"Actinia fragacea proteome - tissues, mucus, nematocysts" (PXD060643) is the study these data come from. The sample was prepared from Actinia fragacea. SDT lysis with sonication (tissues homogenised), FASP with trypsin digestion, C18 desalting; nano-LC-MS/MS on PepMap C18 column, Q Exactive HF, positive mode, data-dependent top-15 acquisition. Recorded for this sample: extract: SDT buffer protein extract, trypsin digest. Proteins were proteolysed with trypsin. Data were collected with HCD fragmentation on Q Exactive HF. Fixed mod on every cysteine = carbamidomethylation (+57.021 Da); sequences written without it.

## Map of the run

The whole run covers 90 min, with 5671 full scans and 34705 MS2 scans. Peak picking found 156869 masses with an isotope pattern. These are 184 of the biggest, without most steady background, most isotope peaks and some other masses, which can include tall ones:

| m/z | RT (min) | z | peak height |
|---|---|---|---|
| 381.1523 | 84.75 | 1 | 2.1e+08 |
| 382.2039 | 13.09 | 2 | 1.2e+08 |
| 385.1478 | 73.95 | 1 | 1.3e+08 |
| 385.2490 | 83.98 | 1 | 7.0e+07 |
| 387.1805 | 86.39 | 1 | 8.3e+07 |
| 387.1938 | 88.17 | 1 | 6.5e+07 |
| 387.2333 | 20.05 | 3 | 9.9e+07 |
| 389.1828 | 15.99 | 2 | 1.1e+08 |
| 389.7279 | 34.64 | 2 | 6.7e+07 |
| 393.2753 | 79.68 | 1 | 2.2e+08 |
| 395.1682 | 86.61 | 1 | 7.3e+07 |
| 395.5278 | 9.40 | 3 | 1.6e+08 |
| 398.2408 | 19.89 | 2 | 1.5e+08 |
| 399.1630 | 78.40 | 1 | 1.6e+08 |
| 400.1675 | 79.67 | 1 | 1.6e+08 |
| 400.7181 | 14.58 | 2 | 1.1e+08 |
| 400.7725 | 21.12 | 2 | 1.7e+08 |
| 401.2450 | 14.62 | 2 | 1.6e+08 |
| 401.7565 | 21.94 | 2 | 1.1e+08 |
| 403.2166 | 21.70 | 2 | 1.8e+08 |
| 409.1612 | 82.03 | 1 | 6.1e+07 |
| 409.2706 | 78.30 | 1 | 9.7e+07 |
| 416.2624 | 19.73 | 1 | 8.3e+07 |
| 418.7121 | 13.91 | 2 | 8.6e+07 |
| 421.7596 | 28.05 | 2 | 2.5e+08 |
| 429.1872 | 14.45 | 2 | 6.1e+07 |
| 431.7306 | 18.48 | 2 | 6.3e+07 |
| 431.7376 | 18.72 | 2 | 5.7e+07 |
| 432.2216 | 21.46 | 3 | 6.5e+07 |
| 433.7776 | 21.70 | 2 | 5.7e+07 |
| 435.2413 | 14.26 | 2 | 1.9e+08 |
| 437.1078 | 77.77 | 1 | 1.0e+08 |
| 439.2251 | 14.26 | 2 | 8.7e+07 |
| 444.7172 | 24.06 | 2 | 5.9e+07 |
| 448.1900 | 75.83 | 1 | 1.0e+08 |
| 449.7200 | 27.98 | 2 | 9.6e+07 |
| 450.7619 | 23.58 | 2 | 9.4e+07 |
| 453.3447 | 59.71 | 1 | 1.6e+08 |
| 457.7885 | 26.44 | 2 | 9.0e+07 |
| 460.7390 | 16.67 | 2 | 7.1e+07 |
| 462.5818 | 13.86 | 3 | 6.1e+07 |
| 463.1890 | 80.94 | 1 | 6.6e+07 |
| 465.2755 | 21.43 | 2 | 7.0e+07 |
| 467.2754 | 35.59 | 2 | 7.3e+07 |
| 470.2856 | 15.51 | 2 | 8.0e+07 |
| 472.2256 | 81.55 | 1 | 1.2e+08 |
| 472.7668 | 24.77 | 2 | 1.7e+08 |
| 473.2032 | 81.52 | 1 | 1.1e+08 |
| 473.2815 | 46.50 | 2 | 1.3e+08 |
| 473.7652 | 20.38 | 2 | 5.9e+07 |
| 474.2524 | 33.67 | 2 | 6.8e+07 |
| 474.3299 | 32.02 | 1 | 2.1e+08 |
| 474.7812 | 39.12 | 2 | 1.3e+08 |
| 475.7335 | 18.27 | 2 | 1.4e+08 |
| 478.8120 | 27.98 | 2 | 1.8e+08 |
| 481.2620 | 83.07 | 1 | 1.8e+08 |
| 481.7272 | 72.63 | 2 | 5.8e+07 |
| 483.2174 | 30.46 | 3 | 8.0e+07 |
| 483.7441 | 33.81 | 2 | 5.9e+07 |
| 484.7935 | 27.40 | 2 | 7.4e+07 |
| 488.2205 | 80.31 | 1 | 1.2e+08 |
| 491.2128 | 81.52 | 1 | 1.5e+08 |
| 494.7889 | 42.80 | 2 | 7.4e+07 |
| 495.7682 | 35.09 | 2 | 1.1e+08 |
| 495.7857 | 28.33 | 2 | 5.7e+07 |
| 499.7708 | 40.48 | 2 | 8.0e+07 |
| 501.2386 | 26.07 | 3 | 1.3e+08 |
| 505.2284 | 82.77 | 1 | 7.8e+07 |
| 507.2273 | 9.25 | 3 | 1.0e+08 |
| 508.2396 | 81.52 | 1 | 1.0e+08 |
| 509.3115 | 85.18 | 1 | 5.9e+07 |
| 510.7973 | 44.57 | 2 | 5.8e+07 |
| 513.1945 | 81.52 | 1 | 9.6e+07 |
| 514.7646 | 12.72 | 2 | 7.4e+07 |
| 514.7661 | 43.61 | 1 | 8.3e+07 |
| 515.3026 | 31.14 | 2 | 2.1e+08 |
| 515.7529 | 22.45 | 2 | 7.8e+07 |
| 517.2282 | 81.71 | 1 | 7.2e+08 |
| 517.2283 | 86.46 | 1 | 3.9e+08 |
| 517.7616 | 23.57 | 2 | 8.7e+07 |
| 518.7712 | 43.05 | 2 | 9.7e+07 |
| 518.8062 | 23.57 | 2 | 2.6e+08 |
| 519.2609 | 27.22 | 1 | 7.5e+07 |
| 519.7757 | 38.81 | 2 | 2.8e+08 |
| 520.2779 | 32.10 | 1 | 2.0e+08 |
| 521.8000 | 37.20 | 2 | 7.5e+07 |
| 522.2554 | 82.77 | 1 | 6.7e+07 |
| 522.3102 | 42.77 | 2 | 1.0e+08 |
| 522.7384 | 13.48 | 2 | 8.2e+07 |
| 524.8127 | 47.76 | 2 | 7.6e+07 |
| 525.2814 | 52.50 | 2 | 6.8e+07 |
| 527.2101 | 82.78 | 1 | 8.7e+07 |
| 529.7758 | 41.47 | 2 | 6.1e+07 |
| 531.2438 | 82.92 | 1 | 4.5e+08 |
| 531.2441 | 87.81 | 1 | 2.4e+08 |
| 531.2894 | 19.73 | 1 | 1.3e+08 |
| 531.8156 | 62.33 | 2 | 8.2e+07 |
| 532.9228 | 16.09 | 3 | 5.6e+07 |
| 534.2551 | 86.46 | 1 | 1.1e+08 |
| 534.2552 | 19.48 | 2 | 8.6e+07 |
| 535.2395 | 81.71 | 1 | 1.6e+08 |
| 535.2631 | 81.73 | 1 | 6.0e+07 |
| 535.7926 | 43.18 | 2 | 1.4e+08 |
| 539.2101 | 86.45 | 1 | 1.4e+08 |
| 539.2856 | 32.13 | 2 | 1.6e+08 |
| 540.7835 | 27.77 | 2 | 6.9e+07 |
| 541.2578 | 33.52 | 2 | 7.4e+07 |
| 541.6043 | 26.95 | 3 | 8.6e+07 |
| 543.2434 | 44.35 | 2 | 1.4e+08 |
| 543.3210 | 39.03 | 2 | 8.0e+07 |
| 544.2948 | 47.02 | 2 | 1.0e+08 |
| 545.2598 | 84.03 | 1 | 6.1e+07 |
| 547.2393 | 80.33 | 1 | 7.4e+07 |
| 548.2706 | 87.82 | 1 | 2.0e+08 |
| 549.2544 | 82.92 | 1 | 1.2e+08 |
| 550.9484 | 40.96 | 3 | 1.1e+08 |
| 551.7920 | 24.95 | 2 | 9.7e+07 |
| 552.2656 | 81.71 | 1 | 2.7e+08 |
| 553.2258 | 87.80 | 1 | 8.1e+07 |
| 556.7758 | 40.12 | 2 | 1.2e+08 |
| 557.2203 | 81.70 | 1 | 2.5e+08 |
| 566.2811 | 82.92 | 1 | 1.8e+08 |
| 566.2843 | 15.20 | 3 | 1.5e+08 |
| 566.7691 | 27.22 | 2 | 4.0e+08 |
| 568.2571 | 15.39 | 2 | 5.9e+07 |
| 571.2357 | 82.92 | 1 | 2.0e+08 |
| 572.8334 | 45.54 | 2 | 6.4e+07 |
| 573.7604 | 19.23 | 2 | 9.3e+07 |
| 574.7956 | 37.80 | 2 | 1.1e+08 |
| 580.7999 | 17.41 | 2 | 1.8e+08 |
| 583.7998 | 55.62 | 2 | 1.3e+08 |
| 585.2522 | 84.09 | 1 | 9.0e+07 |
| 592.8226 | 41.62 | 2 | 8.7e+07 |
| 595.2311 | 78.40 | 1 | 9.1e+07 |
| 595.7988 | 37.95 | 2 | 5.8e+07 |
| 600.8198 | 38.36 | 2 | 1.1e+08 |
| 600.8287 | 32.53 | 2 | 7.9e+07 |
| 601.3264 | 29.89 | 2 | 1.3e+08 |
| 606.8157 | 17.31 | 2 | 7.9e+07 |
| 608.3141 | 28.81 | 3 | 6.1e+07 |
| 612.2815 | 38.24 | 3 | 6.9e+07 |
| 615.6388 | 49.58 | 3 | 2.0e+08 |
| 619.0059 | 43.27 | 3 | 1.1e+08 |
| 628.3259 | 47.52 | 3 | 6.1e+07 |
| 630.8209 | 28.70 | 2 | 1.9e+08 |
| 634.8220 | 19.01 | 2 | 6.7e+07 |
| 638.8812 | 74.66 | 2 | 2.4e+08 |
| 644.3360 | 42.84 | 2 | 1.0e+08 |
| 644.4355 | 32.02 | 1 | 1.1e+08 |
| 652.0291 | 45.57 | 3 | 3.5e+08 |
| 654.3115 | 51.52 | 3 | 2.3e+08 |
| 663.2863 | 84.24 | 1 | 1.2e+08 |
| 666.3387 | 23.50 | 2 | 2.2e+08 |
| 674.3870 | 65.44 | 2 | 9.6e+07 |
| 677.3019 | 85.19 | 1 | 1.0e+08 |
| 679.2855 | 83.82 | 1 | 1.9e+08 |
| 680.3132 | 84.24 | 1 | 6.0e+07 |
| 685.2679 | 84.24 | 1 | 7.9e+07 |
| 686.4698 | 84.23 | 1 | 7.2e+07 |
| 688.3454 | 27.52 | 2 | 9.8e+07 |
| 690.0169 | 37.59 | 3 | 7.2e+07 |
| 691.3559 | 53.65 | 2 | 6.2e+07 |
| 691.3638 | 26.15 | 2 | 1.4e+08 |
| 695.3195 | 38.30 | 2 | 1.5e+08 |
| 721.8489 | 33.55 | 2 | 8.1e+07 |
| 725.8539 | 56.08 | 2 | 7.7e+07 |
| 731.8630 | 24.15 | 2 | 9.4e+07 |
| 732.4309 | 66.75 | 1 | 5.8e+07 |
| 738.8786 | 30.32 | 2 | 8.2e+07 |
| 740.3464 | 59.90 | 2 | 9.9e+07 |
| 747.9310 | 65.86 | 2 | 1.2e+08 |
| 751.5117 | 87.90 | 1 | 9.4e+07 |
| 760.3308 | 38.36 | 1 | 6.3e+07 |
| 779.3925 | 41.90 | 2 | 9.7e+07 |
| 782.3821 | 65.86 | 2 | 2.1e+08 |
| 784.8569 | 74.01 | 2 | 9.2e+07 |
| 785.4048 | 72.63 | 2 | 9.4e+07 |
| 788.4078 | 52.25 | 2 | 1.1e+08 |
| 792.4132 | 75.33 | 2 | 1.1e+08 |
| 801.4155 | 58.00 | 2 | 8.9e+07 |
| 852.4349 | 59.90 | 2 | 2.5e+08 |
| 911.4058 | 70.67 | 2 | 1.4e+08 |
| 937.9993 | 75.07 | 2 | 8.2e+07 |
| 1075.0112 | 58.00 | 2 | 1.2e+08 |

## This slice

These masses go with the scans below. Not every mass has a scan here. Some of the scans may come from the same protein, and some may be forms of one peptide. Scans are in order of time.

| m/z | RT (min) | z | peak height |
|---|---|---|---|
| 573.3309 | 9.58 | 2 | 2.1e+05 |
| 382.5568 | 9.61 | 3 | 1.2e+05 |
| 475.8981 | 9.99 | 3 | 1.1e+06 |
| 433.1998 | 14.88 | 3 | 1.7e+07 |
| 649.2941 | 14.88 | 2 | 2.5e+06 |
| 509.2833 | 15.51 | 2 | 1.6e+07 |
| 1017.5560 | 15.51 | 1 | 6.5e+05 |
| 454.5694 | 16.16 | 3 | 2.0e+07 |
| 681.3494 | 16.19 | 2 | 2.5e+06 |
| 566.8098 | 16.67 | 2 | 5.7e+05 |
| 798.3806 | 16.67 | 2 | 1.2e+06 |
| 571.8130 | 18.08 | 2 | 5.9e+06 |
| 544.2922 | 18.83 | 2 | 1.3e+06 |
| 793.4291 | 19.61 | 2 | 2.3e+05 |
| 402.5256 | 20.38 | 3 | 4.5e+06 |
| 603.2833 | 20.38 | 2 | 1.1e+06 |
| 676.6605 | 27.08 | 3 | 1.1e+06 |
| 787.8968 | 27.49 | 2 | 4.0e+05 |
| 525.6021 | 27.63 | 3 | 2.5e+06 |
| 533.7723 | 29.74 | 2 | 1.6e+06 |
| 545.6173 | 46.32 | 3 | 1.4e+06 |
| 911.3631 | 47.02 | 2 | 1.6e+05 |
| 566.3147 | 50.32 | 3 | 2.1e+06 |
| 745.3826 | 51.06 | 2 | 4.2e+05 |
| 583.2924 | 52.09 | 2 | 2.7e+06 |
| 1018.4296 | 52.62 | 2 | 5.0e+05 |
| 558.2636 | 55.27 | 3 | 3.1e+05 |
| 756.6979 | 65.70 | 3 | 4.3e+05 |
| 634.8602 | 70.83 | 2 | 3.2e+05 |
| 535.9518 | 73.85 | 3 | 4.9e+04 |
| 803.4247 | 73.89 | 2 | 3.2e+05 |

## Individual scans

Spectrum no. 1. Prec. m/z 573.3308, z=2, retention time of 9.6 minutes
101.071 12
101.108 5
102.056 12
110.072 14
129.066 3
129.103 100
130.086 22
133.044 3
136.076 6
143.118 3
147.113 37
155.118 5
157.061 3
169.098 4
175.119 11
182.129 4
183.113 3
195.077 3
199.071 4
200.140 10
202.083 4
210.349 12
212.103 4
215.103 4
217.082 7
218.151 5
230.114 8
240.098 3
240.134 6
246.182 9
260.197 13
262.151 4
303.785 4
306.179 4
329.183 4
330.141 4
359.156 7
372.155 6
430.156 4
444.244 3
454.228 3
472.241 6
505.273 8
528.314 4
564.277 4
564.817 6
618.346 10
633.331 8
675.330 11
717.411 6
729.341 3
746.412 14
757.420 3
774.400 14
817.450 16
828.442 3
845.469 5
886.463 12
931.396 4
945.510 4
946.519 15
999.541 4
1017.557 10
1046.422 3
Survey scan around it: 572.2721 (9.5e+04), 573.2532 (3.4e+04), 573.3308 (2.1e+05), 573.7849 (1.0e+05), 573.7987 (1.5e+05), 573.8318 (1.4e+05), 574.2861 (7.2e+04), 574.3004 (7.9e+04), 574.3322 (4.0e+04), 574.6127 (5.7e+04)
Putative peptide: KATQVTQEIK
Est. probability: 99%
Peak annotations:
101.071 imm(Q)
101.108 a1
102.056 imm(E)
129.103 y1-H2O
130.086 y1-NH3
147.113 y1
182.129 b2-H2O
183.113 b2-NH3
200.140 b2
260.197 y2
306.179 b6-H2O²⁺
329.183 TQV internal
359.156 TQE internal
472.241 TQEI internal
528.314 b5
564.817 precursor-NH3²⁺
618.346 y5
717.411 y6
757.420 b7
828.442 y7-NH3
845.469 y7
886.463 b8
946.519 y8
999.541 b9
1017.557 y9

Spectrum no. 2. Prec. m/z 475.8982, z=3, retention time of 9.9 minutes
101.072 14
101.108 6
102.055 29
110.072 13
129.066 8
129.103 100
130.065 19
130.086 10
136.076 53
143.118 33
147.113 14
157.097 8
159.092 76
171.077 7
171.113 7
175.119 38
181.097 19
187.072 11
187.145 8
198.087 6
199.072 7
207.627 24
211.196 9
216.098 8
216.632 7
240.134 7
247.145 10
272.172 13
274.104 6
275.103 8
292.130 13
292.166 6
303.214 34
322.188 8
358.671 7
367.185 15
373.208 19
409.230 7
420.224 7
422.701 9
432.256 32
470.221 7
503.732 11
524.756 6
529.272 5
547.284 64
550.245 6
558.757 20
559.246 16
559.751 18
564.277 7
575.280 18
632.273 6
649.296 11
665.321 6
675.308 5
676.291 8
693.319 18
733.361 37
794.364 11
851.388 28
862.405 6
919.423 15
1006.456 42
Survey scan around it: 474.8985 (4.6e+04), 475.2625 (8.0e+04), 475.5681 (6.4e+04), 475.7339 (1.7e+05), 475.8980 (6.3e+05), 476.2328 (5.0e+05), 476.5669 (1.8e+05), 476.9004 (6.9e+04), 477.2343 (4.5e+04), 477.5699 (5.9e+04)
Putative peptide: KYQSGEWDEKR
Est. probability: 99%
Peak annotations:
101.072 imm(Q)
101.108 a1
102.055 imm(E)
136.076 imm(Y)
159.092 imm(W)
175.119 y1
187.072 GE internal
198.087 QS-H2O internal
207.627 y3-H2O²⁺
216.098 QS internal
216.632 y3²⁺
274.104 SGE internal
292.130 YQ internal
292.166 b2
303.214 y2
358.671 y5-NH3²⁺
367.185 y5²⁺
420.224 b3
422.701 y6-H2O²⁺
432.256 y3
470.221 precursor-NH3³⁺
503.732 y8²⁺
529.272 y4-H2O
547.284 y4
558.757 y9-H2O²⁺
559.246 y9-NH3²⁺
559.751 y9-NH3²⁺+i
564.277 b5
649.296 y10²⁺
665.321 a6
675.308 b6-H2O
676.291 b6-NH3
693.319 b6
733.361 y5
862.405 y6
919.423 y7
1006.456 y8

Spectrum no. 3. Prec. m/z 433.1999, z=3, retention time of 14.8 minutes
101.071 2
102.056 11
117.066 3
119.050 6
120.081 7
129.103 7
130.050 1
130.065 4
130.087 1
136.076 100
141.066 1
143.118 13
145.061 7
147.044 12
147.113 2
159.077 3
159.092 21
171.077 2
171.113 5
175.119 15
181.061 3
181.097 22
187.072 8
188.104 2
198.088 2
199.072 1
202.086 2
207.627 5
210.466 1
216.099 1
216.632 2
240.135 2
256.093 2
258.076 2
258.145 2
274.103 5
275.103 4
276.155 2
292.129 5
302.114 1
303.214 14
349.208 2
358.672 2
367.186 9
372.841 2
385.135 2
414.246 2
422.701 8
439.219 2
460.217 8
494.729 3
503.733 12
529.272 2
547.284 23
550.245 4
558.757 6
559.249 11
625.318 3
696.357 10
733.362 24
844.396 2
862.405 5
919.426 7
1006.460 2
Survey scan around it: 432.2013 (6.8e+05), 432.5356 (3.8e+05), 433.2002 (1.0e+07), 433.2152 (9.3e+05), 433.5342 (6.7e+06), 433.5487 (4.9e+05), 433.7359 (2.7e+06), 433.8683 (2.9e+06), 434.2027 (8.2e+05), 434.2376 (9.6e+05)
Relative to scan 2, this peptide measures about 128.09 Da lighter. The peaks in common include scan 2's y3²⁺, y4, y5, y5²⁺, y6, y7, y8 and y8²⁺. Shifted by that mass: scan 2's b3 to 292.129 (b2 here).
Putative peptide: YQSGEWDEKR
Est. probability: 99%
Peak annotations:
101.071 imm(Q)
102.056 imm(E)
117.066 SG-CO internal
136.076 imm(Y)
145.061 SG internal
159.077 GE-CO internal
159.092 imm(W)
175.119 y1
187.072 GE internal
188.104 QS-CO internal
198.088 QS-H2O internal
207.627 y3-H2O²⁺
216.099 QS internal
216.632 y3²⁺
240.135 EK-H2O internal
256.093 SGE-H2O internal
258.145 EK internal
274.103 SGE internal
275.103 b2-NH3
292.129 b2
302.114 WD internal
303.214 y2
358.672 y5-NH3²⁺
367.186 y5²⁺
414.246 y3-H2O
422.701 y6-H2O²⁺
460.217 y7²⁺
494.729 y8-H2O²⁺
503.733 y8²⁺
529.272 y4-H2O
547.284 y4
558.757 y9-H2O²⁺
559.249 y9-NH3²⁺
733.362 y5
844.396 y6-H2O
862.405 y6
919.426 y7
1006.460 y8

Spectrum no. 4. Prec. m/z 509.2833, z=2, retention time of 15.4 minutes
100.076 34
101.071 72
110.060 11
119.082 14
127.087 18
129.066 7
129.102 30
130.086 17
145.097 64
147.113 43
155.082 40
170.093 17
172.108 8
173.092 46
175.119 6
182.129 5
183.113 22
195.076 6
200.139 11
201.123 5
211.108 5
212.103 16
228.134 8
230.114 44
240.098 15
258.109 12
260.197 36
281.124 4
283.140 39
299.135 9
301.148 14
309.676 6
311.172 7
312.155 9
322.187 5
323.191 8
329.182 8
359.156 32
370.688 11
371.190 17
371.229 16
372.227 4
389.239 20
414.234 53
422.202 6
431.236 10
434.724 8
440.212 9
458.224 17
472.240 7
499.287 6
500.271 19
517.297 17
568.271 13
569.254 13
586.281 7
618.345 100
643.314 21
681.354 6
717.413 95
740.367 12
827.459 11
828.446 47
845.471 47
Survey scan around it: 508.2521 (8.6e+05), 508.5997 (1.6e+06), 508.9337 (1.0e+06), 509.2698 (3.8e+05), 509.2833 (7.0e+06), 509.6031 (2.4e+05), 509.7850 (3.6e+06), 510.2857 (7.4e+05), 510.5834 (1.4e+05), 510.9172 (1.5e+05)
Compared with scan 1, this peptide measures about 128.09 Da lighter. Recurring here: that scan's y1, y2, y5, y6 and y7.
Putative peptide: ATQVTQEIK
Est. probability: 99%
Peak annotations:
101.071 imm(Q)
129.102 y1-H2O
130.086 y1-NH3
145.097 a2
147.113 y1
155.082 b2-H2O
173.092 b2
183.113 VT-H2O internal
200.139 QV-CO internal
201.123 VT internal
212.103 TQ-H2O internal
228.134 QV internal
230.114 TQ internal
240.098 QE-H2O internal
258.109 QE internal
260.197 y2
283.140 b3-H2O
301.148 b3
309.676 y5²⁺
311.172 TQV-H2O internal
329.182 TQV internal
359.156 TQE internal
371.190 QEI internal
371.229 y3-H2O
389.239 y3
414.234 y7-H2O²⁺
458.224 VTQE internal
472.240 TQEI internal
499.287 y4-H2O
500.271 precursor-H2O²⁺
517.297 y4
618.345 y5
717.413 y6
827.459 y7-H2O
828.446 y7-NH3
845.471 y7

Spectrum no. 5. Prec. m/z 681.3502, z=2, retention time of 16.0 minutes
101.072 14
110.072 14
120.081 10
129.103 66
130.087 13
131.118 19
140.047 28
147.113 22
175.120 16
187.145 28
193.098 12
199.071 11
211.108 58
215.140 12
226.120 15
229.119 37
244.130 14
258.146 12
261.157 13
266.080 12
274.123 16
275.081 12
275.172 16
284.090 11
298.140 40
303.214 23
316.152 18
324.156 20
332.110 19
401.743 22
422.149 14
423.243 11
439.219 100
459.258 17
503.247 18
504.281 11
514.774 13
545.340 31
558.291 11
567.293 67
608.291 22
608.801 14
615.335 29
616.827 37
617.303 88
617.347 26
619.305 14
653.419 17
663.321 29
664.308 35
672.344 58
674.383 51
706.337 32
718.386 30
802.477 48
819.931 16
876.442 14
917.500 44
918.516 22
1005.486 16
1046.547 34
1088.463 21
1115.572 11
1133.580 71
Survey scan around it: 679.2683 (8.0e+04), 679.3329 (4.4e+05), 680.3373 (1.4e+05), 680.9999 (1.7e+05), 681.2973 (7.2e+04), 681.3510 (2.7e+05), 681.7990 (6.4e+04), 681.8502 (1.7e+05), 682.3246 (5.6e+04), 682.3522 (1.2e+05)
Putative peptide: [Acetyl]-SVSEDKELERK
Est. probability: 99%
Peak annotations:
129.103 y1-H2O
130.087 y1-NH3
147.113 y1
211.108 b2-H2O
229.119 b2
244.130 DK internal
258.146 KE internal
298.140 b3-H2O
303.214 y2
316.152 b3
332.110 SED internal
401.743 y6²⁺
459.258 y7²⁺
514.774 y8-H2O²⁺
545.340 y4
558.291 y9-H2O²⁺
567.293 y9²⁺
608.291 b10²⁺
616.827 y10²⁺
672.344 precursor-H2O²⁺
674.383 y5
802.477 y6
917.500 y7
1046.547 y8
1115.572 y9-H2O
1133.580 y9

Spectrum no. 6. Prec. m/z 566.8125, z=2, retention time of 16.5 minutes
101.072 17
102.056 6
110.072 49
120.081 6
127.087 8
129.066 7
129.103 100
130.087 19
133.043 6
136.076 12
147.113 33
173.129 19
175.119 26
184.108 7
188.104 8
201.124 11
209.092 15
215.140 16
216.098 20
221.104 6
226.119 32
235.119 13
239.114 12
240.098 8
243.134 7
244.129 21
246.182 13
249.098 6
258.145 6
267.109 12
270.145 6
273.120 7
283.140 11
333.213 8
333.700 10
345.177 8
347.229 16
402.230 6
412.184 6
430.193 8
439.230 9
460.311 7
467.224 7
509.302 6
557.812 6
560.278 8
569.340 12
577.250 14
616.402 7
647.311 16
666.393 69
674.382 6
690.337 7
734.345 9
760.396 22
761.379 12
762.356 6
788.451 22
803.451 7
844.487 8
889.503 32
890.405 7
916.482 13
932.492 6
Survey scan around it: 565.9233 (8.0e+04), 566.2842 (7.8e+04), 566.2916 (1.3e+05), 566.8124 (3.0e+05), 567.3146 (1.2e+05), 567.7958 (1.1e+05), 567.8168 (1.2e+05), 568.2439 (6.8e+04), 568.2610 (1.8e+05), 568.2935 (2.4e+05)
Putative peptide: DKTGDGVITVK
Est. probability: 99%
Peak annotations:
129.103 y1-H2O
130.087 y1-NH3
147.113 y1
226.119 b2-H2O
244.129 b2
246.182 y2
345.177 b3
347.229 y3
460.311 y4
509.302 y10²⁺
557.812 precursor-H2O²⁺
616.402 y6
788.451 y8
889.503 y9

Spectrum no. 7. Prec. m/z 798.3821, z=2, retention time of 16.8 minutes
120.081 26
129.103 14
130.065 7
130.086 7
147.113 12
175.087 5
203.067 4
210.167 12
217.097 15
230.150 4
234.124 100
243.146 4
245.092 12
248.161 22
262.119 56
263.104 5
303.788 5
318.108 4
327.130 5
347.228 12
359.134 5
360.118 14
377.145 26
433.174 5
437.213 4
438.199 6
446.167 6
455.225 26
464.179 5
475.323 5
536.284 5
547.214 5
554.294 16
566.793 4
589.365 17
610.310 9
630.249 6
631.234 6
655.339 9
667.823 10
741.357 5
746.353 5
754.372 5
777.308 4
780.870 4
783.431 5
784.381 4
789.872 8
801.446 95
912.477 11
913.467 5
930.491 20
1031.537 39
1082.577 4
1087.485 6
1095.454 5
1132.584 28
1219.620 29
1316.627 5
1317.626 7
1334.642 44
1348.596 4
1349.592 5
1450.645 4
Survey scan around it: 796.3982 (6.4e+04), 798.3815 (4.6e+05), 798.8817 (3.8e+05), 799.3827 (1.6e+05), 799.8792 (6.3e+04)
Putative peptide: unidentified

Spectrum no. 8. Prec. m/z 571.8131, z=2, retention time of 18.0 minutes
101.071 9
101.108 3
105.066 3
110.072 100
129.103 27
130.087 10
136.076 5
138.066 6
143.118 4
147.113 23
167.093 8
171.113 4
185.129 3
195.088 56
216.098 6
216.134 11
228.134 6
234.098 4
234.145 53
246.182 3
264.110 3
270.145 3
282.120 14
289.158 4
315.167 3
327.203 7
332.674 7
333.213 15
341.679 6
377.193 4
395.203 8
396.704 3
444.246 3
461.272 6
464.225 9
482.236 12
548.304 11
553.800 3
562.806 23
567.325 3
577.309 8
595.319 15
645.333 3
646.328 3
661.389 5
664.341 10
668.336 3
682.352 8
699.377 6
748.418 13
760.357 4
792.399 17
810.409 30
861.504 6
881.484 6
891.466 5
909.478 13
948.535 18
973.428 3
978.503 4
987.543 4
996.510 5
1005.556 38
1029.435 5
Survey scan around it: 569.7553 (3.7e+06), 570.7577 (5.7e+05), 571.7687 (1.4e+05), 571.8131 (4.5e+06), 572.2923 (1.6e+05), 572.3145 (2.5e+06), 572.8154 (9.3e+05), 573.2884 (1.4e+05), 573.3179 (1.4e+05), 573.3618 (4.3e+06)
Putative peptide: HGSLSLSQVSK
Est. probability: 99%
Peak annotations:
101.071 imm(Q)
101.108 imm(K)
110.072 imm(H)
129.103 y1-H2O
130.087 y1-NH3
147.113 y1
167.093 a2
195.088 b2
216.098 SQ internal
216.134 y2-H2O
228.134 QV internal
234.145 y2
264.110 b3-H2O
282.120 b3
289.158 b6-H2O²⁺
315.167 SQV internal
332.674 b7-H2O²⁺
333.213 y3
341.679 b7²⁺
377.193 b4-H2O
395.203 b4
396.704 b8-H2O²⁺
444.246 y4-NH3
461.272 y4
464.225 b5-H2O
482.236 b5
548.304 y5
562.806 precursor-H2O²⁺
567.325 a6
577.309 b6-H2O
595.319 b6
661.389 y6
664.341 b7-H2O
682.352 b7
748.418 y7
792.399 b8-H2O
810.409 b8
861.504 y8
881.484 a9
891.466 b9-H2O
909.478 b9
948.535 y9
978.503 b10-H2O
987.543 y10-H2O
996.510 b10
1005.556 y10

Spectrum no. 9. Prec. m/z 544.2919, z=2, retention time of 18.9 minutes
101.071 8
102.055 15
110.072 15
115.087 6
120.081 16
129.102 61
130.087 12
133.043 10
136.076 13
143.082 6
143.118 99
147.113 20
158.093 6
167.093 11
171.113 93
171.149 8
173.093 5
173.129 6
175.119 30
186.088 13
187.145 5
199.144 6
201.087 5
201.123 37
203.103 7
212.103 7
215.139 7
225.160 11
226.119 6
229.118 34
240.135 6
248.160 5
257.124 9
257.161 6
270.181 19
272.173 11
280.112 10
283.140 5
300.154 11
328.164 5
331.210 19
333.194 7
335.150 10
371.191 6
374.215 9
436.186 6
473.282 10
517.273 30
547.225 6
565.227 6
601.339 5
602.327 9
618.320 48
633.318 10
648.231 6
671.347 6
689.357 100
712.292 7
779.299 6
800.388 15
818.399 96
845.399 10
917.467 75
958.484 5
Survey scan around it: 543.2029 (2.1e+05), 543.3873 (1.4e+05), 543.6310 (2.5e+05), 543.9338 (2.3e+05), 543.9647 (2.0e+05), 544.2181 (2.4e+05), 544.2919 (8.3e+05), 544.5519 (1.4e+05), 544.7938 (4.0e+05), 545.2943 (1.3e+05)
Putative peptide: AVVEATGEGVR
Est. probability: 99%
Peak annotations:
102.055 imm(E)
143.118 a2
158.093 y1-NH3
171.113 b2
171.149 VV-CO internal
173.093 AT internal
175.119 y1
199.144 VV internal
201.087 EA internal
201.123 VE-CO internal
229.118 VE internal
257.161 y2-NH3
270.181 b3
300.154 VEA internal
331.210 y3
517.273 y5
618.320 y6
671.347 y7-H2O
689.357 y7
800.388 y8-H2O
818.399 y8
917.467 y9

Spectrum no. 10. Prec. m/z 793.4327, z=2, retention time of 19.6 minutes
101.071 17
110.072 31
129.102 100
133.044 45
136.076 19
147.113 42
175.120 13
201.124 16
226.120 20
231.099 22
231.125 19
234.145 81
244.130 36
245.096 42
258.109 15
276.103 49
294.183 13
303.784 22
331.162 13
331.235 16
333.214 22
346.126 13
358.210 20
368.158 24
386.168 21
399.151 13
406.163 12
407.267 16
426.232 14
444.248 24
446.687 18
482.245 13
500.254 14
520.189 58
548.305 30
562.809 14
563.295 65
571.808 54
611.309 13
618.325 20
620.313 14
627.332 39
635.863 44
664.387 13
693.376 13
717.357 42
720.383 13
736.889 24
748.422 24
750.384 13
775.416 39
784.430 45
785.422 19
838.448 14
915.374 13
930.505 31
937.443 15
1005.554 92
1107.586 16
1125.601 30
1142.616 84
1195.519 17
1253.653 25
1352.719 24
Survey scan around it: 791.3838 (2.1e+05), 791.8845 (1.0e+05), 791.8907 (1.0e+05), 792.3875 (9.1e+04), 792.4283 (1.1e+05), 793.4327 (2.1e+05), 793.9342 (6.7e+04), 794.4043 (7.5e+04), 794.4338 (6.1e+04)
Against scan 8, this peptide measures about 443.24 Da heavier. Recurring here: that scan's y1, y2, y3, y5, y7 and y10. Moved by the same mass, divided by the ion's charge: scan 8's b4 to 838.448 (b8 here), b7 to 1125.601 (b11 here), b7²⁺ to 563.295 (b11²⁺ here), b8 to 1253.653 (b12 here), b9 to 1352.719 (b13 here).
Putative peptide: LSDKHGSLSLSQVSK
Est. probability: 99%
Peak annotations:
101.071 imm(Q)
110.072 imm(H)
129.102 y1-H2O
147.113 y1
201.124 b2
234.145 y2
244.130 DK internal
331.162 SDK internal
333.214 y3
426.232 b4-H2O
444.248 b4
548.305 y5
562.809 y11-H2O²⁺
563.295 b11²⁺
571.808 y11²⁺
618.325 b12-H2O²⁺
620.313 b6-H2O
627.332 b12²⁺
635.863 y12²⁺
693.376 y13²⁺
720.383 b14²⁺
736.889 y14²⁺
748.422 y7
784.430 precursor-H2O²⁺
838.448 b8
1005.554 y10
1107.586 b11-H2O
1125.601 b11
1142.616 y11
1253.653 b12
1352.719 b13

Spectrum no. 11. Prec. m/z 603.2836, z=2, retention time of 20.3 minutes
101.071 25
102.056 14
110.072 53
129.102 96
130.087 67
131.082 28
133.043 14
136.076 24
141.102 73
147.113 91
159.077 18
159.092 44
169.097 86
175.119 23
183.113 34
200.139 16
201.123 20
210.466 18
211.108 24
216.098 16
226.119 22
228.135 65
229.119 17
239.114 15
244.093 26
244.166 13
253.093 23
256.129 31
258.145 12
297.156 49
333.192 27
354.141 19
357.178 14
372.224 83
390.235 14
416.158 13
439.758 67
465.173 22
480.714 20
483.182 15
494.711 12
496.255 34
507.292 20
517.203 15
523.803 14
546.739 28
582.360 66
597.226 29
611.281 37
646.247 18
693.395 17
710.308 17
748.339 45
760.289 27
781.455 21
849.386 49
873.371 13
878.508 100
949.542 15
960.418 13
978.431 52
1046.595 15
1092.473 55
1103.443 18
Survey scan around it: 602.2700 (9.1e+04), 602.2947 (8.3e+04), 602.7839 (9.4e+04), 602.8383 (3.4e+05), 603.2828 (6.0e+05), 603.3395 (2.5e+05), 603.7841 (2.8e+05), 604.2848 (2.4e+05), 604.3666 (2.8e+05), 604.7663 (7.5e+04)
Putative peptide: INETHDYWK
Est. probability: 99%
Peak annotations:
102.056 imm(E)
110.072 imm(H)
129.102 y1-H2O
130.087 y1-NH3
136.076 imm(Y)
147.113 y1
159.092 imm(W)
200.139 a2
211.108 b2-NH3
228.135 b2
333.192 y2
354.141 THD internal
357.178 b3
416.158 HDY internal
465.173 DYW internal
480.714 y7-H2O²⁺
483.182 ETHD internal
496.255 y3
517.203 THDY internal
546.739 y8²⁺
611.281 y4
710.308 b6
748.339 y5
849.386 y6
873.371 b7
960.418 y7-H2O
978.431 y7
1092.473 y8

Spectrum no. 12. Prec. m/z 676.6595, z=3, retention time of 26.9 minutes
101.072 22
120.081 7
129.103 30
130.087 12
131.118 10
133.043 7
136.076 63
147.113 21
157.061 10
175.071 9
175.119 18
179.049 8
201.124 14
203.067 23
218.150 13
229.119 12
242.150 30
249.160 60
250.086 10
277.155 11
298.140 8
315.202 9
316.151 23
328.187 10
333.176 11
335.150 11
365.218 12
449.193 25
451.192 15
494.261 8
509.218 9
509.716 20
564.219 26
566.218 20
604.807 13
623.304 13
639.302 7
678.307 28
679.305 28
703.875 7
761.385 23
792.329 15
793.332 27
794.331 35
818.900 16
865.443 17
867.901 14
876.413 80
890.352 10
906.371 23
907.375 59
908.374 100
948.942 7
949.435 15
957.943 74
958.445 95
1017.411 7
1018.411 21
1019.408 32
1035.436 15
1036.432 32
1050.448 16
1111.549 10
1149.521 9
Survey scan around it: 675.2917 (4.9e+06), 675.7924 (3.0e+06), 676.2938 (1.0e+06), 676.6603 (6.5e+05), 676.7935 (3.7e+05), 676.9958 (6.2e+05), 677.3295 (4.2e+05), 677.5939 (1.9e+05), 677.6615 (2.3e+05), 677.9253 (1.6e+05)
Putative peptide: no confident match

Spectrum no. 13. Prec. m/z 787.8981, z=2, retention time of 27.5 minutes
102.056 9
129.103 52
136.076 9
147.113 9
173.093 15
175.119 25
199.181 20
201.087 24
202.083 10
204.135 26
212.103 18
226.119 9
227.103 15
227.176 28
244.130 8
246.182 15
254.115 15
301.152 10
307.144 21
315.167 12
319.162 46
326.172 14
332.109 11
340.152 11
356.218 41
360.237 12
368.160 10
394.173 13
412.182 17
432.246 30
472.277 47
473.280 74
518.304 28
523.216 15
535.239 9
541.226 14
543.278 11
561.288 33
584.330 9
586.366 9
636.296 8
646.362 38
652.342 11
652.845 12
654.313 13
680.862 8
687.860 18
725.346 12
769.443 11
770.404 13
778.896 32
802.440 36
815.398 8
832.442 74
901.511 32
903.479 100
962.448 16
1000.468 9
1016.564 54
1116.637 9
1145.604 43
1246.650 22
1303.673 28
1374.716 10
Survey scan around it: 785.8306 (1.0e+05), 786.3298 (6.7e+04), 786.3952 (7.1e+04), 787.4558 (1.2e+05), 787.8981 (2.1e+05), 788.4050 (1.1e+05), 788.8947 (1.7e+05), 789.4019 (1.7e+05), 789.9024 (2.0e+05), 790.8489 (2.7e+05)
Putative peptide: EAAGTELAWQSAGKR
Est. probability: 99%
Peak annotations:
102.056 a1
173.093 a2
175.119 y1
201.087 b2
244.130 a3
254.115 b3-H2O
301.152 AAGT internal
360.237 y3
412.182 b5-H2O
518.304 y5
541.226 b6-H2O
646.362 y6
652.342 y12²⁺
652.845 y12²⁺+i
654.313 b7-H2O
687.860 y13²⁺
725.346 b8-H2O
778.896 precursor-H2O²⁺
832.442 y7
903.479 y8
1016.564 y9
1145.604 y10
1246.650 y11
1303.673 y12
1374.716 y13

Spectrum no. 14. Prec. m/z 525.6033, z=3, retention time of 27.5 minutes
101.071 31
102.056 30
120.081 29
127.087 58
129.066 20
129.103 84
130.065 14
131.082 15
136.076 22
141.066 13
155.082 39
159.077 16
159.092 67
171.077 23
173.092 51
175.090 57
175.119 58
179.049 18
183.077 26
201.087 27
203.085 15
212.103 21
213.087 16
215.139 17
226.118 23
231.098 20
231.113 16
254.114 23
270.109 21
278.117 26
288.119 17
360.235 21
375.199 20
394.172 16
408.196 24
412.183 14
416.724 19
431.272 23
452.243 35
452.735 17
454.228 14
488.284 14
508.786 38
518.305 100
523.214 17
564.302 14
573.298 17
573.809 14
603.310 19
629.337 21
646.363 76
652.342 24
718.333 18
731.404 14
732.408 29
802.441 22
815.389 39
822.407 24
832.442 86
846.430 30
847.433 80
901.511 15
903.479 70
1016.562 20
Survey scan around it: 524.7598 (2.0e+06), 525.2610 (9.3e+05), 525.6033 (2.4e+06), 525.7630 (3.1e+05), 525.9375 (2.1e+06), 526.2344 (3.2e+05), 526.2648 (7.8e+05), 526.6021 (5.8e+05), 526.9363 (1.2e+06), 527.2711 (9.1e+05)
The same neutral mass as scan 13, at another charge and at about the same time. Shared peaks include that scan's y1, y3, y5, y6, y7, y8, y9 and y12²⁺.
Putative peptide: EAAGTELAWQSAGKR
Est. probability: 99%
Peak annotations:
101.071 imm(Q)
102.056 a1
129.066 AG internal
131.082 GT-CO internal
141.066 GT-H2O internal
159.077 GT internal
159.092 imm(W)
173.092 a2
175.119 y1
183.077 b2-H2O
201.087 b2
213.087 TE-H2O internal
231.098 TE internal
254.114 b3-H2O
270.109 GTE-H2O internal
288.119 GTE internal
360.235 y3
412.183 b5-H2O
416.724 y7²⁺
431.272 y4
452.243 y8²⁺
508.786 y9²⁺
518.305 y5
564.302 y10-H2O²⁺
629.337 y6-NH3
646.363 y6
652.342 y12²⁺
832.442 y7
903.479 y8
1016.562 y9

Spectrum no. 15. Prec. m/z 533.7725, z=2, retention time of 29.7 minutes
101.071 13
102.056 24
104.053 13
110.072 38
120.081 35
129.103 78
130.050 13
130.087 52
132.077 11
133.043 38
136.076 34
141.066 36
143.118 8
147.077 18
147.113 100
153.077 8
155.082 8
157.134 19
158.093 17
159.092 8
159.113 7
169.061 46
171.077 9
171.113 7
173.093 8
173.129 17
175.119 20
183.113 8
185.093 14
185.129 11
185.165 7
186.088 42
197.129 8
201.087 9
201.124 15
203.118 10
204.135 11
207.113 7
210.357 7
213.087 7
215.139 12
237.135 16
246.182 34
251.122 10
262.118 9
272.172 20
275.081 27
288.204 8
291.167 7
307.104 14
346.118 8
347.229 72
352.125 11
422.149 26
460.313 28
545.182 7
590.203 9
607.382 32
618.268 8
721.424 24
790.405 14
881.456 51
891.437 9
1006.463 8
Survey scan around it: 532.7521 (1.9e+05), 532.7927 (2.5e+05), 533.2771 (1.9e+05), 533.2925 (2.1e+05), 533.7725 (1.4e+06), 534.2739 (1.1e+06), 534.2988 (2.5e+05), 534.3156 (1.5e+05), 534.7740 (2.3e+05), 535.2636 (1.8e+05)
Putative peptide: ANCNFITVK
Est. probability: 99%
Peak annotations:
120.081 imm(F)
129.103 y1-H2O
130.087 y1-NH3
133.043 imm(C(cam))
147.113 y1
158.093 a2
169.061 b2-NH3
173.129 TV-CO internal
183.113 TV-H2O internal
186.088 b2
197.129 IT-H2O internal
201.124 TV internal
215.139 IT internal
246.182 y2
262.118 NF internal
275.081 NC internal
346.118 b3
347.229 y3
422.149 CNF internal
460.313 y4
590.203 b5-NH3
607.382 y5
721.424 y6
881.456 y7

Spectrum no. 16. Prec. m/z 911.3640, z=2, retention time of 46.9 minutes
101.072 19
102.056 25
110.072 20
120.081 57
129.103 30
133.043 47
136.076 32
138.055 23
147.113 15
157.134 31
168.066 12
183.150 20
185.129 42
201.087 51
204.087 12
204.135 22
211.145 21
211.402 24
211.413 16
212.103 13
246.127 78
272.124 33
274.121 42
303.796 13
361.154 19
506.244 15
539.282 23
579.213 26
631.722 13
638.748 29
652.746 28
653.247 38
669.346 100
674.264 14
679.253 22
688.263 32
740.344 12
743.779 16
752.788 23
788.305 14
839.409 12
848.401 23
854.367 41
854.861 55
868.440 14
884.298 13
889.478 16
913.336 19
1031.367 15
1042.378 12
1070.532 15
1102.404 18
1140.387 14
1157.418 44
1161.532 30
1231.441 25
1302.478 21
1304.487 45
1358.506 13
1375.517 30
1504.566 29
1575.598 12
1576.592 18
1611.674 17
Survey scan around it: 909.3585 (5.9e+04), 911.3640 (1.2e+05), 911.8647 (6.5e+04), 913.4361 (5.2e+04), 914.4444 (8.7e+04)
Putative peptide: CISEGDHNEDFAEALD
Est. probability: 99%
Peak annotations:
102.056 imm(E)
110.072 imm(H)
120.081 imm(F)
133.043 a1
246.127 a2
272.124 AEA internal
274.121 b2
361.154 b3
579.213 b10²⁺
652.746 b11²⁺
653.247 b11²⁺+i
679.253 b12-H2O²⁺
688.263 b12²⁺
743.779 b13-H2O²⁺
752.788 b13²⁺
788.305 b14²⁺
913.336 b8
1042.378 b9
1140.387 b10-NH3
1157.418 b10
1304.487 b11
1358.506 b12-NH3
1375.517 b12
1504.566 b13
1575.598 b14
1576.592 b14+i

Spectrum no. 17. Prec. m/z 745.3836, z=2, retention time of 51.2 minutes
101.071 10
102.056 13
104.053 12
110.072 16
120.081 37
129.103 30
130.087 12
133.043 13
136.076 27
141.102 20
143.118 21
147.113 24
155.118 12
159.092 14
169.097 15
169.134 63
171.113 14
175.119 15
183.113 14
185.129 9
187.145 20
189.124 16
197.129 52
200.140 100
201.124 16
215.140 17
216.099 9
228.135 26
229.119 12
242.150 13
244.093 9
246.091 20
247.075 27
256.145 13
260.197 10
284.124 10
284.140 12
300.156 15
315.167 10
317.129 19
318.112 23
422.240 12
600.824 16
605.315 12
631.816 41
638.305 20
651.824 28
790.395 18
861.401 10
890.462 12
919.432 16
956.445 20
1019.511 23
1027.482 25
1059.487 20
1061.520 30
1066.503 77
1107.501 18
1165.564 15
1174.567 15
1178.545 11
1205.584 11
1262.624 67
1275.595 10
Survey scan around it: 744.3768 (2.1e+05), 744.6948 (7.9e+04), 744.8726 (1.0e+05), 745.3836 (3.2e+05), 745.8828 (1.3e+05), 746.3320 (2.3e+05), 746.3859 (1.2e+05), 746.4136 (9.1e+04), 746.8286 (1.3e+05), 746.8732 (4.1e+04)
Putative peptide: NIPVFENASED[Methyl]IK
Est. probability: 60%
Could also be: NIPVFENASE[Methyl]DIK (30%)
Too few site-determining ions to place the modification firmly.
Peak annotations under the best match:
102.056 imm(E)
120.081 imm(F)
129.103 y1-H2O
130.087 y1-NH3
147.113 y1
200.140 a2
228.135 b2
260.197 y2
605.315 y5
631.816 y11²⁺
790.395 y7
919.432 y8
1066.503 y9
1165.564 y10
1262.624 y11

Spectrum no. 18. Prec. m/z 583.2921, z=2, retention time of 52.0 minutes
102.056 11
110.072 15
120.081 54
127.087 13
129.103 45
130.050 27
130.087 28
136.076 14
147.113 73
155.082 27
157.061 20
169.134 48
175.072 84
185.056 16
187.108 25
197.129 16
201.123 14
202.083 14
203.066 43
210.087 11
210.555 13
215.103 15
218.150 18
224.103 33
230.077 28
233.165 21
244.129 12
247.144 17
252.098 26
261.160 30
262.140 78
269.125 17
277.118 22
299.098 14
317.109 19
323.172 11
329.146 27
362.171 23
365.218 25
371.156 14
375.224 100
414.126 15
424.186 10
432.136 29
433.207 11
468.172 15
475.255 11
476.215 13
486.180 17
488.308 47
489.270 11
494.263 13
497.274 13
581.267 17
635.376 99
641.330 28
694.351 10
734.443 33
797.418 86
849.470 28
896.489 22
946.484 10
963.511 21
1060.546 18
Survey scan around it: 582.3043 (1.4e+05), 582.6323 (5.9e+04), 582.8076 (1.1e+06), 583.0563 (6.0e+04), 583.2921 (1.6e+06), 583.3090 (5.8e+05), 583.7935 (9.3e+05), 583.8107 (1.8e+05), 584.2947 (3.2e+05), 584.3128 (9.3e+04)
Putative peptide: DSNDVFILDK
Est. probability: 99%
Peak annotations:
120.081 imm(F)
129.103 y1-H2O
130.087 y1-NH3
147.113 y1
175.072 a2
185.056 b2-H2O
187.108 DV-CO internal
202.083 SN internal
203.066 b2
215.103 DV internal
230.077 ND internal
233.165 FI-CO internal
244.129 y2-H2O
247.144 VF internal
261.160 FI internal
262.140 y2
299.098 b3-H2O
317.109 b3
329.146 NDV internal
362.171 DVF internal
375.224 y3
414.126 b4-H2O
432.136 b4
475.255 DVFI internal
476.215 NDVF internal
488.308 y4
489.270 FILD internal
635.376 y5
734.443 y6
849.470 y7
946.484 y8-NH3
963.511 y8

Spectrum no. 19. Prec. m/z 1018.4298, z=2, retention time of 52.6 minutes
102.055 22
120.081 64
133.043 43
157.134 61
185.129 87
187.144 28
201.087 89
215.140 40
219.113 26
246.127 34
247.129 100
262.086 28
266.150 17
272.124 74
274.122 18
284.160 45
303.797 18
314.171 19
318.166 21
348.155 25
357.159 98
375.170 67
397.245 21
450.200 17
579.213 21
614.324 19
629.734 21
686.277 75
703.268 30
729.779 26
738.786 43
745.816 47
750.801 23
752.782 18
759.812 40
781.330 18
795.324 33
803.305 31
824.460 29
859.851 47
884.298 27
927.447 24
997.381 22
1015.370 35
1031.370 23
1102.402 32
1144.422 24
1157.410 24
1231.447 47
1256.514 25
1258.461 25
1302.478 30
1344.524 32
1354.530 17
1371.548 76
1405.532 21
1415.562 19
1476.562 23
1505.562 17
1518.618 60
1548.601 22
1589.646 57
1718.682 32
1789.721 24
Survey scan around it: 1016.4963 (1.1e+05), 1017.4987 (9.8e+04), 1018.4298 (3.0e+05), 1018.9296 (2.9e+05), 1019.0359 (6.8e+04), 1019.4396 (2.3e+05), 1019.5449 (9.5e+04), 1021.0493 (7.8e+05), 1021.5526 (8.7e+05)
Relative to scan 16, this peptide measures about 214.13 Da heavier. Moved by the same mass, divided by the ion's charge: scan 16's b9 to 1256.514 (b11 here), b10 to 1371.548 (b12 here), b10²⁺ to 686.277 (b12²⁺ here), b11 to 1518.618 (b13 here), b11²⁺ to 759.812 (b13²⁺ here).
Putative peptide: ITCISEGDHNEDFAEALD
Est. probability: 99%
Peak annotations:
102.055 imm(E)
120.081 imm(F)
133.043 imm(C(cam))
157.134 AL-CO internal
185.129 AL internal
187.144 a2
201.087 AE internal
215.140 b2
219.113 FA internal
246.127 CI-CO internal
247.129 y2
262.086 TC internal
272.124 AEA internal
274.122 CI internal
314.171 EAL internal
318.166 y3
348.155 FAE internal
357.159 b3-H2O
375.170 b3
686.277 b12²⁺
750.801 b13-H2O²⁺
759.812 b13²⁺
795.324 b14²⁺
859.851 b15²⁺
1256.514 b11
1354.530 b12-NH3
1371.548 b12
1518.618 b13
1548.601 y14
1589.646 b14
1718.682 b15
1789.721 b16

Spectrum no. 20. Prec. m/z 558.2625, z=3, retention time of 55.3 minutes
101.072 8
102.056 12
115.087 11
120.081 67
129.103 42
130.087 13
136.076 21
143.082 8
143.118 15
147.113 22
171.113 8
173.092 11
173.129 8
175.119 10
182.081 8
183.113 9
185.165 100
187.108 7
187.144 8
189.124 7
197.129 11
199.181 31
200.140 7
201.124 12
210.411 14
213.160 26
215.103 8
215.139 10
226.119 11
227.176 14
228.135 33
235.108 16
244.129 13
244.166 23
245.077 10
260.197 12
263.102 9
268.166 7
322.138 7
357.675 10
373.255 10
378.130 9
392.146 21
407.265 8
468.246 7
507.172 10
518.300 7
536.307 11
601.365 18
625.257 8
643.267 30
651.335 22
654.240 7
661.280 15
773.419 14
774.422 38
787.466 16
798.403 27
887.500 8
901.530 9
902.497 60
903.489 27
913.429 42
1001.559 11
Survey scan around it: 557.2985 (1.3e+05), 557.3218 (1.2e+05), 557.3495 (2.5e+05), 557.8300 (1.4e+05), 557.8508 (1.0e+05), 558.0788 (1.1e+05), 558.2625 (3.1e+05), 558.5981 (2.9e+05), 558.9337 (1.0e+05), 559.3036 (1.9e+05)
Putative peptide: DKDGSGTVDFDEFIK
Est. probability: 99%
Peak annotations:
102.056 imm(E)
120.081 imm(F)
129.103 y1-H2O
130.087 y1-NH3
147.113 y1
226.119 b2-H2O
244.129 b2
260.197 y2
322.138 b7-H2O²⁺
378.130 DFD internal
392.146 FDE internal
407.265 y3
507.172 DFDE internal
518.300 y4-H2O
536.307 y4
643.267 b7-H2O
651.335 y5
661.280 b7
798.403 y6
913.429 y7

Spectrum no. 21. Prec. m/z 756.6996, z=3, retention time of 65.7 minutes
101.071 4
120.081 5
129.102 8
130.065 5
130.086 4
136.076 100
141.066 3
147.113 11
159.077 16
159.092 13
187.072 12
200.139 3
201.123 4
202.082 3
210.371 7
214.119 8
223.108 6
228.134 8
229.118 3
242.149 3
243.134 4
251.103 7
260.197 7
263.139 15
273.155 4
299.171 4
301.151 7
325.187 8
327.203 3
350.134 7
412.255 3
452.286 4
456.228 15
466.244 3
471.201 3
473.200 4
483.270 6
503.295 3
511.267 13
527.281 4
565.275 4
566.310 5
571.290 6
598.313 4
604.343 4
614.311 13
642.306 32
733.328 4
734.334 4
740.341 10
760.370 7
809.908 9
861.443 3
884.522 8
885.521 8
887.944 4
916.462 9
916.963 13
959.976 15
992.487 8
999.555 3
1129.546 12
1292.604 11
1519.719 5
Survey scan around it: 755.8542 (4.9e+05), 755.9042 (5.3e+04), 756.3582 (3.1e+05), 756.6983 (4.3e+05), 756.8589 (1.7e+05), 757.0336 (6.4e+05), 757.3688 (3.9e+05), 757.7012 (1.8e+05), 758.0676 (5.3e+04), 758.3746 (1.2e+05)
Putative peptide: DAYSGGVVNLYHMQETGWIK
Est. probability: 99%
Peak annotations:
101.071 imm(Q)
129.102 y1-H2O
130.086 y1-NH3
136.076 imm(Y)
147.113 y1
159.077 a2
159.092 imm(W)
187.072 b2
200.139 NL-CO internal
202.082 SGG internal
214.119 VN internal
223.108 YS-CO internal
228.134 NL internal
251.103 YS internal
260.197 y2
301.151 SGGV internal
327.203 VNL internal
350.134 b3
503.295 y4
565.275 y9²⁺
604.343 y5
760.370 y12²⁺
809.908 y13²⁺
861.443 y7
887.944 y15²⁺
916.462 y16²⁺
916.963 y16²⁺+i
959.976 y17²⁺
992.487 y8
1129.546 y9
1292.604 y10
1519.719 y12

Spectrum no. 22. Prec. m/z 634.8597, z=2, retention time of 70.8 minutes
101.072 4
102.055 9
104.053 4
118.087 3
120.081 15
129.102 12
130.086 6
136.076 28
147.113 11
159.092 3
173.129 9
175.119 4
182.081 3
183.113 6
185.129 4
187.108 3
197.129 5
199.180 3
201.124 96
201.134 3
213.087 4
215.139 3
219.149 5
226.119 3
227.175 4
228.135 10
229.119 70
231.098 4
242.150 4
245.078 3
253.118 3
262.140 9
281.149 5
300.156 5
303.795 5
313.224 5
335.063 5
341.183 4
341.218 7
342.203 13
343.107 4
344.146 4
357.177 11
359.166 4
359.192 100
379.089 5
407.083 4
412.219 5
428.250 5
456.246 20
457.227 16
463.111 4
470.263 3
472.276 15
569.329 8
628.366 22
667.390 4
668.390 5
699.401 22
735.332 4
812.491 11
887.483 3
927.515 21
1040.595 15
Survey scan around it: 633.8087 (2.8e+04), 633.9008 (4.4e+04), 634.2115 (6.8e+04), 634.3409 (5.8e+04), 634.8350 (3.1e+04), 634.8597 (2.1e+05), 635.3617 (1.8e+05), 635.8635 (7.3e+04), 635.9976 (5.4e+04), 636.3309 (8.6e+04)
Putative peptide: DIIDIAGVIPDK
Est. probability: 99%
Peak annotations:
129.102 y1-H2O
130.086 y1-NH3
147.113 y1
185.129 IA internal
199.180 II-CO internal
201.124 a2
213.087 PD internal
227.175 II internal
228.135 AGV internal
229.119 b2
242.150 IAG internal
262.140 y2
300.156 DIA internal
341.183 y3-H2O
341.218 IAGV internal
342.203 b3
357.177 DIAG internal
359.192 y3
457.227 b4
472.276 y4
628.366 y6
699.401 y7
812.491 y8
927.515 y9
1040.595 y10

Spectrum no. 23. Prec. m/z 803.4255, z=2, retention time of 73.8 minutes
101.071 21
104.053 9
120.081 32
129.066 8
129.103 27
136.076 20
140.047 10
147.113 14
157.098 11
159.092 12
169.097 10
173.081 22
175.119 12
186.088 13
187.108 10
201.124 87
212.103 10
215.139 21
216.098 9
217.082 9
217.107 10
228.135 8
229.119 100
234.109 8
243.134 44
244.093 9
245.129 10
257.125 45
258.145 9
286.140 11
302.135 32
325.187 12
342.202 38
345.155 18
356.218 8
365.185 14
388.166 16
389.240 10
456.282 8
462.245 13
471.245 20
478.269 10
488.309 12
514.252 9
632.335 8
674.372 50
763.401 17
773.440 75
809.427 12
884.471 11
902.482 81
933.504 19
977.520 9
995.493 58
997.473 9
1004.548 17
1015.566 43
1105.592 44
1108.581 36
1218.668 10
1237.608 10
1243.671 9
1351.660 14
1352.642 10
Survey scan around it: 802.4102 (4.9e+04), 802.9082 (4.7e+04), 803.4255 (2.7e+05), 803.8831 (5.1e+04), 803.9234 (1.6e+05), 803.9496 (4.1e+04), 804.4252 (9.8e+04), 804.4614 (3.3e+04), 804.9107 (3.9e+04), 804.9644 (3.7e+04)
Putative peptide: AGQMITAGIGDILSMK
Est. probability: 99%
Peak annotations:
101.071 a2
104.053 imm(M)
129.066 b2
129.103 y1-H2O
147.113 y1
257.125 b3
365.185 y3
388.166 b4
478.269 y4
763.401 y7
933.504 y9
997.473 b11-H2O
1004.548 y10
1105.592 y11
1218.668 y12

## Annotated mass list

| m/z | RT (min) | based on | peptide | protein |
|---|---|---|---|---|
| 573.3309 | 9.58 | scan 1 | KATQVTQEIK | Gelsolin-like protein 1 (A0A6P8IA26) |
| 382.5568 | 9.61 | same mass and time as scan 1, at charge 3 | KATQVTQEIK | Gelsolin-like protein 1 (A0A6P8IA26) |
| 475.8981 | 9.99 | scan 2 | KYQSGEWDEKR | Calcyphosin-like protein (A0A6P8ICR7) |
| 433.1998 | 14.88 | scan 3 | YQSGEWDEKR | Calcyphosin-like protein (A0A6P8ICR7) |
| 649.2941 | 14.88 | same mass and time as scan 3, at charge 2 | YQSGEWDEKR | Calcyphosin-like protein (A0A6P8ICR7) |
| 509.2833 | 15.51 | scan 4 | ATQVTQEIK | Gelsolin-like protein 1 (A0A6P8IA26) |
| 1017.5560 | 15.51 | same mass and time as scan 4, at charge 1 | ATQVTQEIK | Gelsolin-like protein 1 (A0A6P8IA26) |
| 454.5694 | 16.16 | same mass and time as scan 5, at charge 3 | [Acetyl]-SVSEDKELERK | Calcyphosin-like protein (A0A6P8ICR7) |
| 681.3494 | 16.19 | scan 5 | [Acetyl]-SVSEDKELERK | Calcyphosin-like protein (A0A6P8ICR7) |
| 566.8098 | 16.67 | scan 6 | DKTGDGVITVK | Calcyphosin-like protein (A0A6P8ICR7) |
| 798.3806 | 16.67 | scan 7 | no label | - |
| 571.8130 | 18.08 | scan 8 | HGSLSLSQVSK | Gelsolin-like protein 1 (A0A6P8IA26) |
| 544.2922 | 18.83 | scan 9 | AVVEATGEGVR | Apoptosis-inducing factor 1, mitochondrial-like (A0A6P8I7A9) |
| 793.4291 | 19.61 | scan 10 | LSDKHGSLSLSQVSK | Gelsolin-like protein 1 (A0A6P8IA26) |
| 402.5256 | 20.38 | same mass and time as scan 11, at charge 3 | INETHDYWK | Inorganic pyrophosphatase (A0A6P8HE66) |
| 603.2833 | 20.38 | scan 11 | INETHDYWK | Inorganic pyrophosphatase (A0A6P8HE66) |
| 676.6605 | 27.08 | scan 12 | no label | - |
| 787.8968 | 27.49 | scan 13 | EAAGTELAWQSAGKR | Gelsolin-like protein 1 (A0A6P8IA26) |
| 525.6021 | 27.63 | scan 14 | EAAGTELAWQSAGKR | Gelsolin-like protein 1 (A0A6P8IA26) |
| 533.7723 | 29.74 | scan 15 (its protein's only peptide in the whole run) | ANCNFITVK | Chymotrypsin-C-like (A0A6P8J215) (rests on one peptide) |
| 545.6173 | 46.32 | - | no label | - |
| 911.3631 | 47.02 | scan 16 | CISEGDHNEDFAEALD | Gelsolin-like protein 1 (A0A6P8IA26) |
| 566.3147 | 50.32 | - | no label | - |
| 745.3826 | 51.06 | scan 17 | NIPVFENASED[Methyl]IK (site uncertain) | Apoptosis-inducing factor 1, mitochondrial-like (A0A6P8I7A9) |
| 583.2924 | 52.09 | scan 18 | DSNDVFILDK | Gelsolin-like protein 1 (A0A6P8IA26) |
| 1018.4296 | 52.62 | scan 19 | ITCISEGDHNEDFAEALD | Gelsolin-like protein 1 (A0A6P8IA26) |
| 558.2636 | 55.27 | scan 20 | DKDGSGTVDFDEFIK | Calcyphosin-like protein (A0A6P8ICR7) |
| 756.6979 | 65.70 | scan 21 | DAYSGGVVNLYHMQETGWIK | Proteasome subunit beta (A0A6P8HV76) |
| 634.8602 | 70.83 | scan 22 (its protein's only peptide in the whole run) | DIIDIAGVIPDK | Replication factor C subunit 4 (A0A6P8HPC8) (rests on one peptide) |
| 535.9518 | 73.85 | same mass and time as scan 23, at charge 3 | AGQMITAGIGDILSMK | Oxaloacetate tautomerase FAHD1, mitochondrial (A0A6P8IP75) |
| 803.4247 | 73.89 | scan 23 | AGQMITAGIGDILSMK | Oxaloacetate tautomerase FAHD1, mitochondrial (A0A6P8IP75) |

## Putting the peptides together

- Scans 1, 4, 8, 10, 13, 14, 16, 18 and 19: 8 peptides of Gelsolin-like protein 1 (LOC116300248, A0A6P8IA26, Actinia tenebrosa). These scans cover residues 32-46, 193-202, 221-230, 279-293 and 349-366 of its 366 residues.
- Scans 2, 3, 5, 6 and 20: 5 peptides of Calcyphosin-like protein (LOC116299150, A0A6P8ICR7, Actinia tenebrosa). These scans cover residues 2-12, 86-100, 122-132 and 145-155 of its 206 residues.
- Scans 9 and 17: 2 peptides of Apoptosis-inducing factor 1, mitochondrial-like (LOC116299883, A0A6P8I7A9, Actinia tenebrosa). These scans cover residues 282-294 and 535-545 of its 634 residues.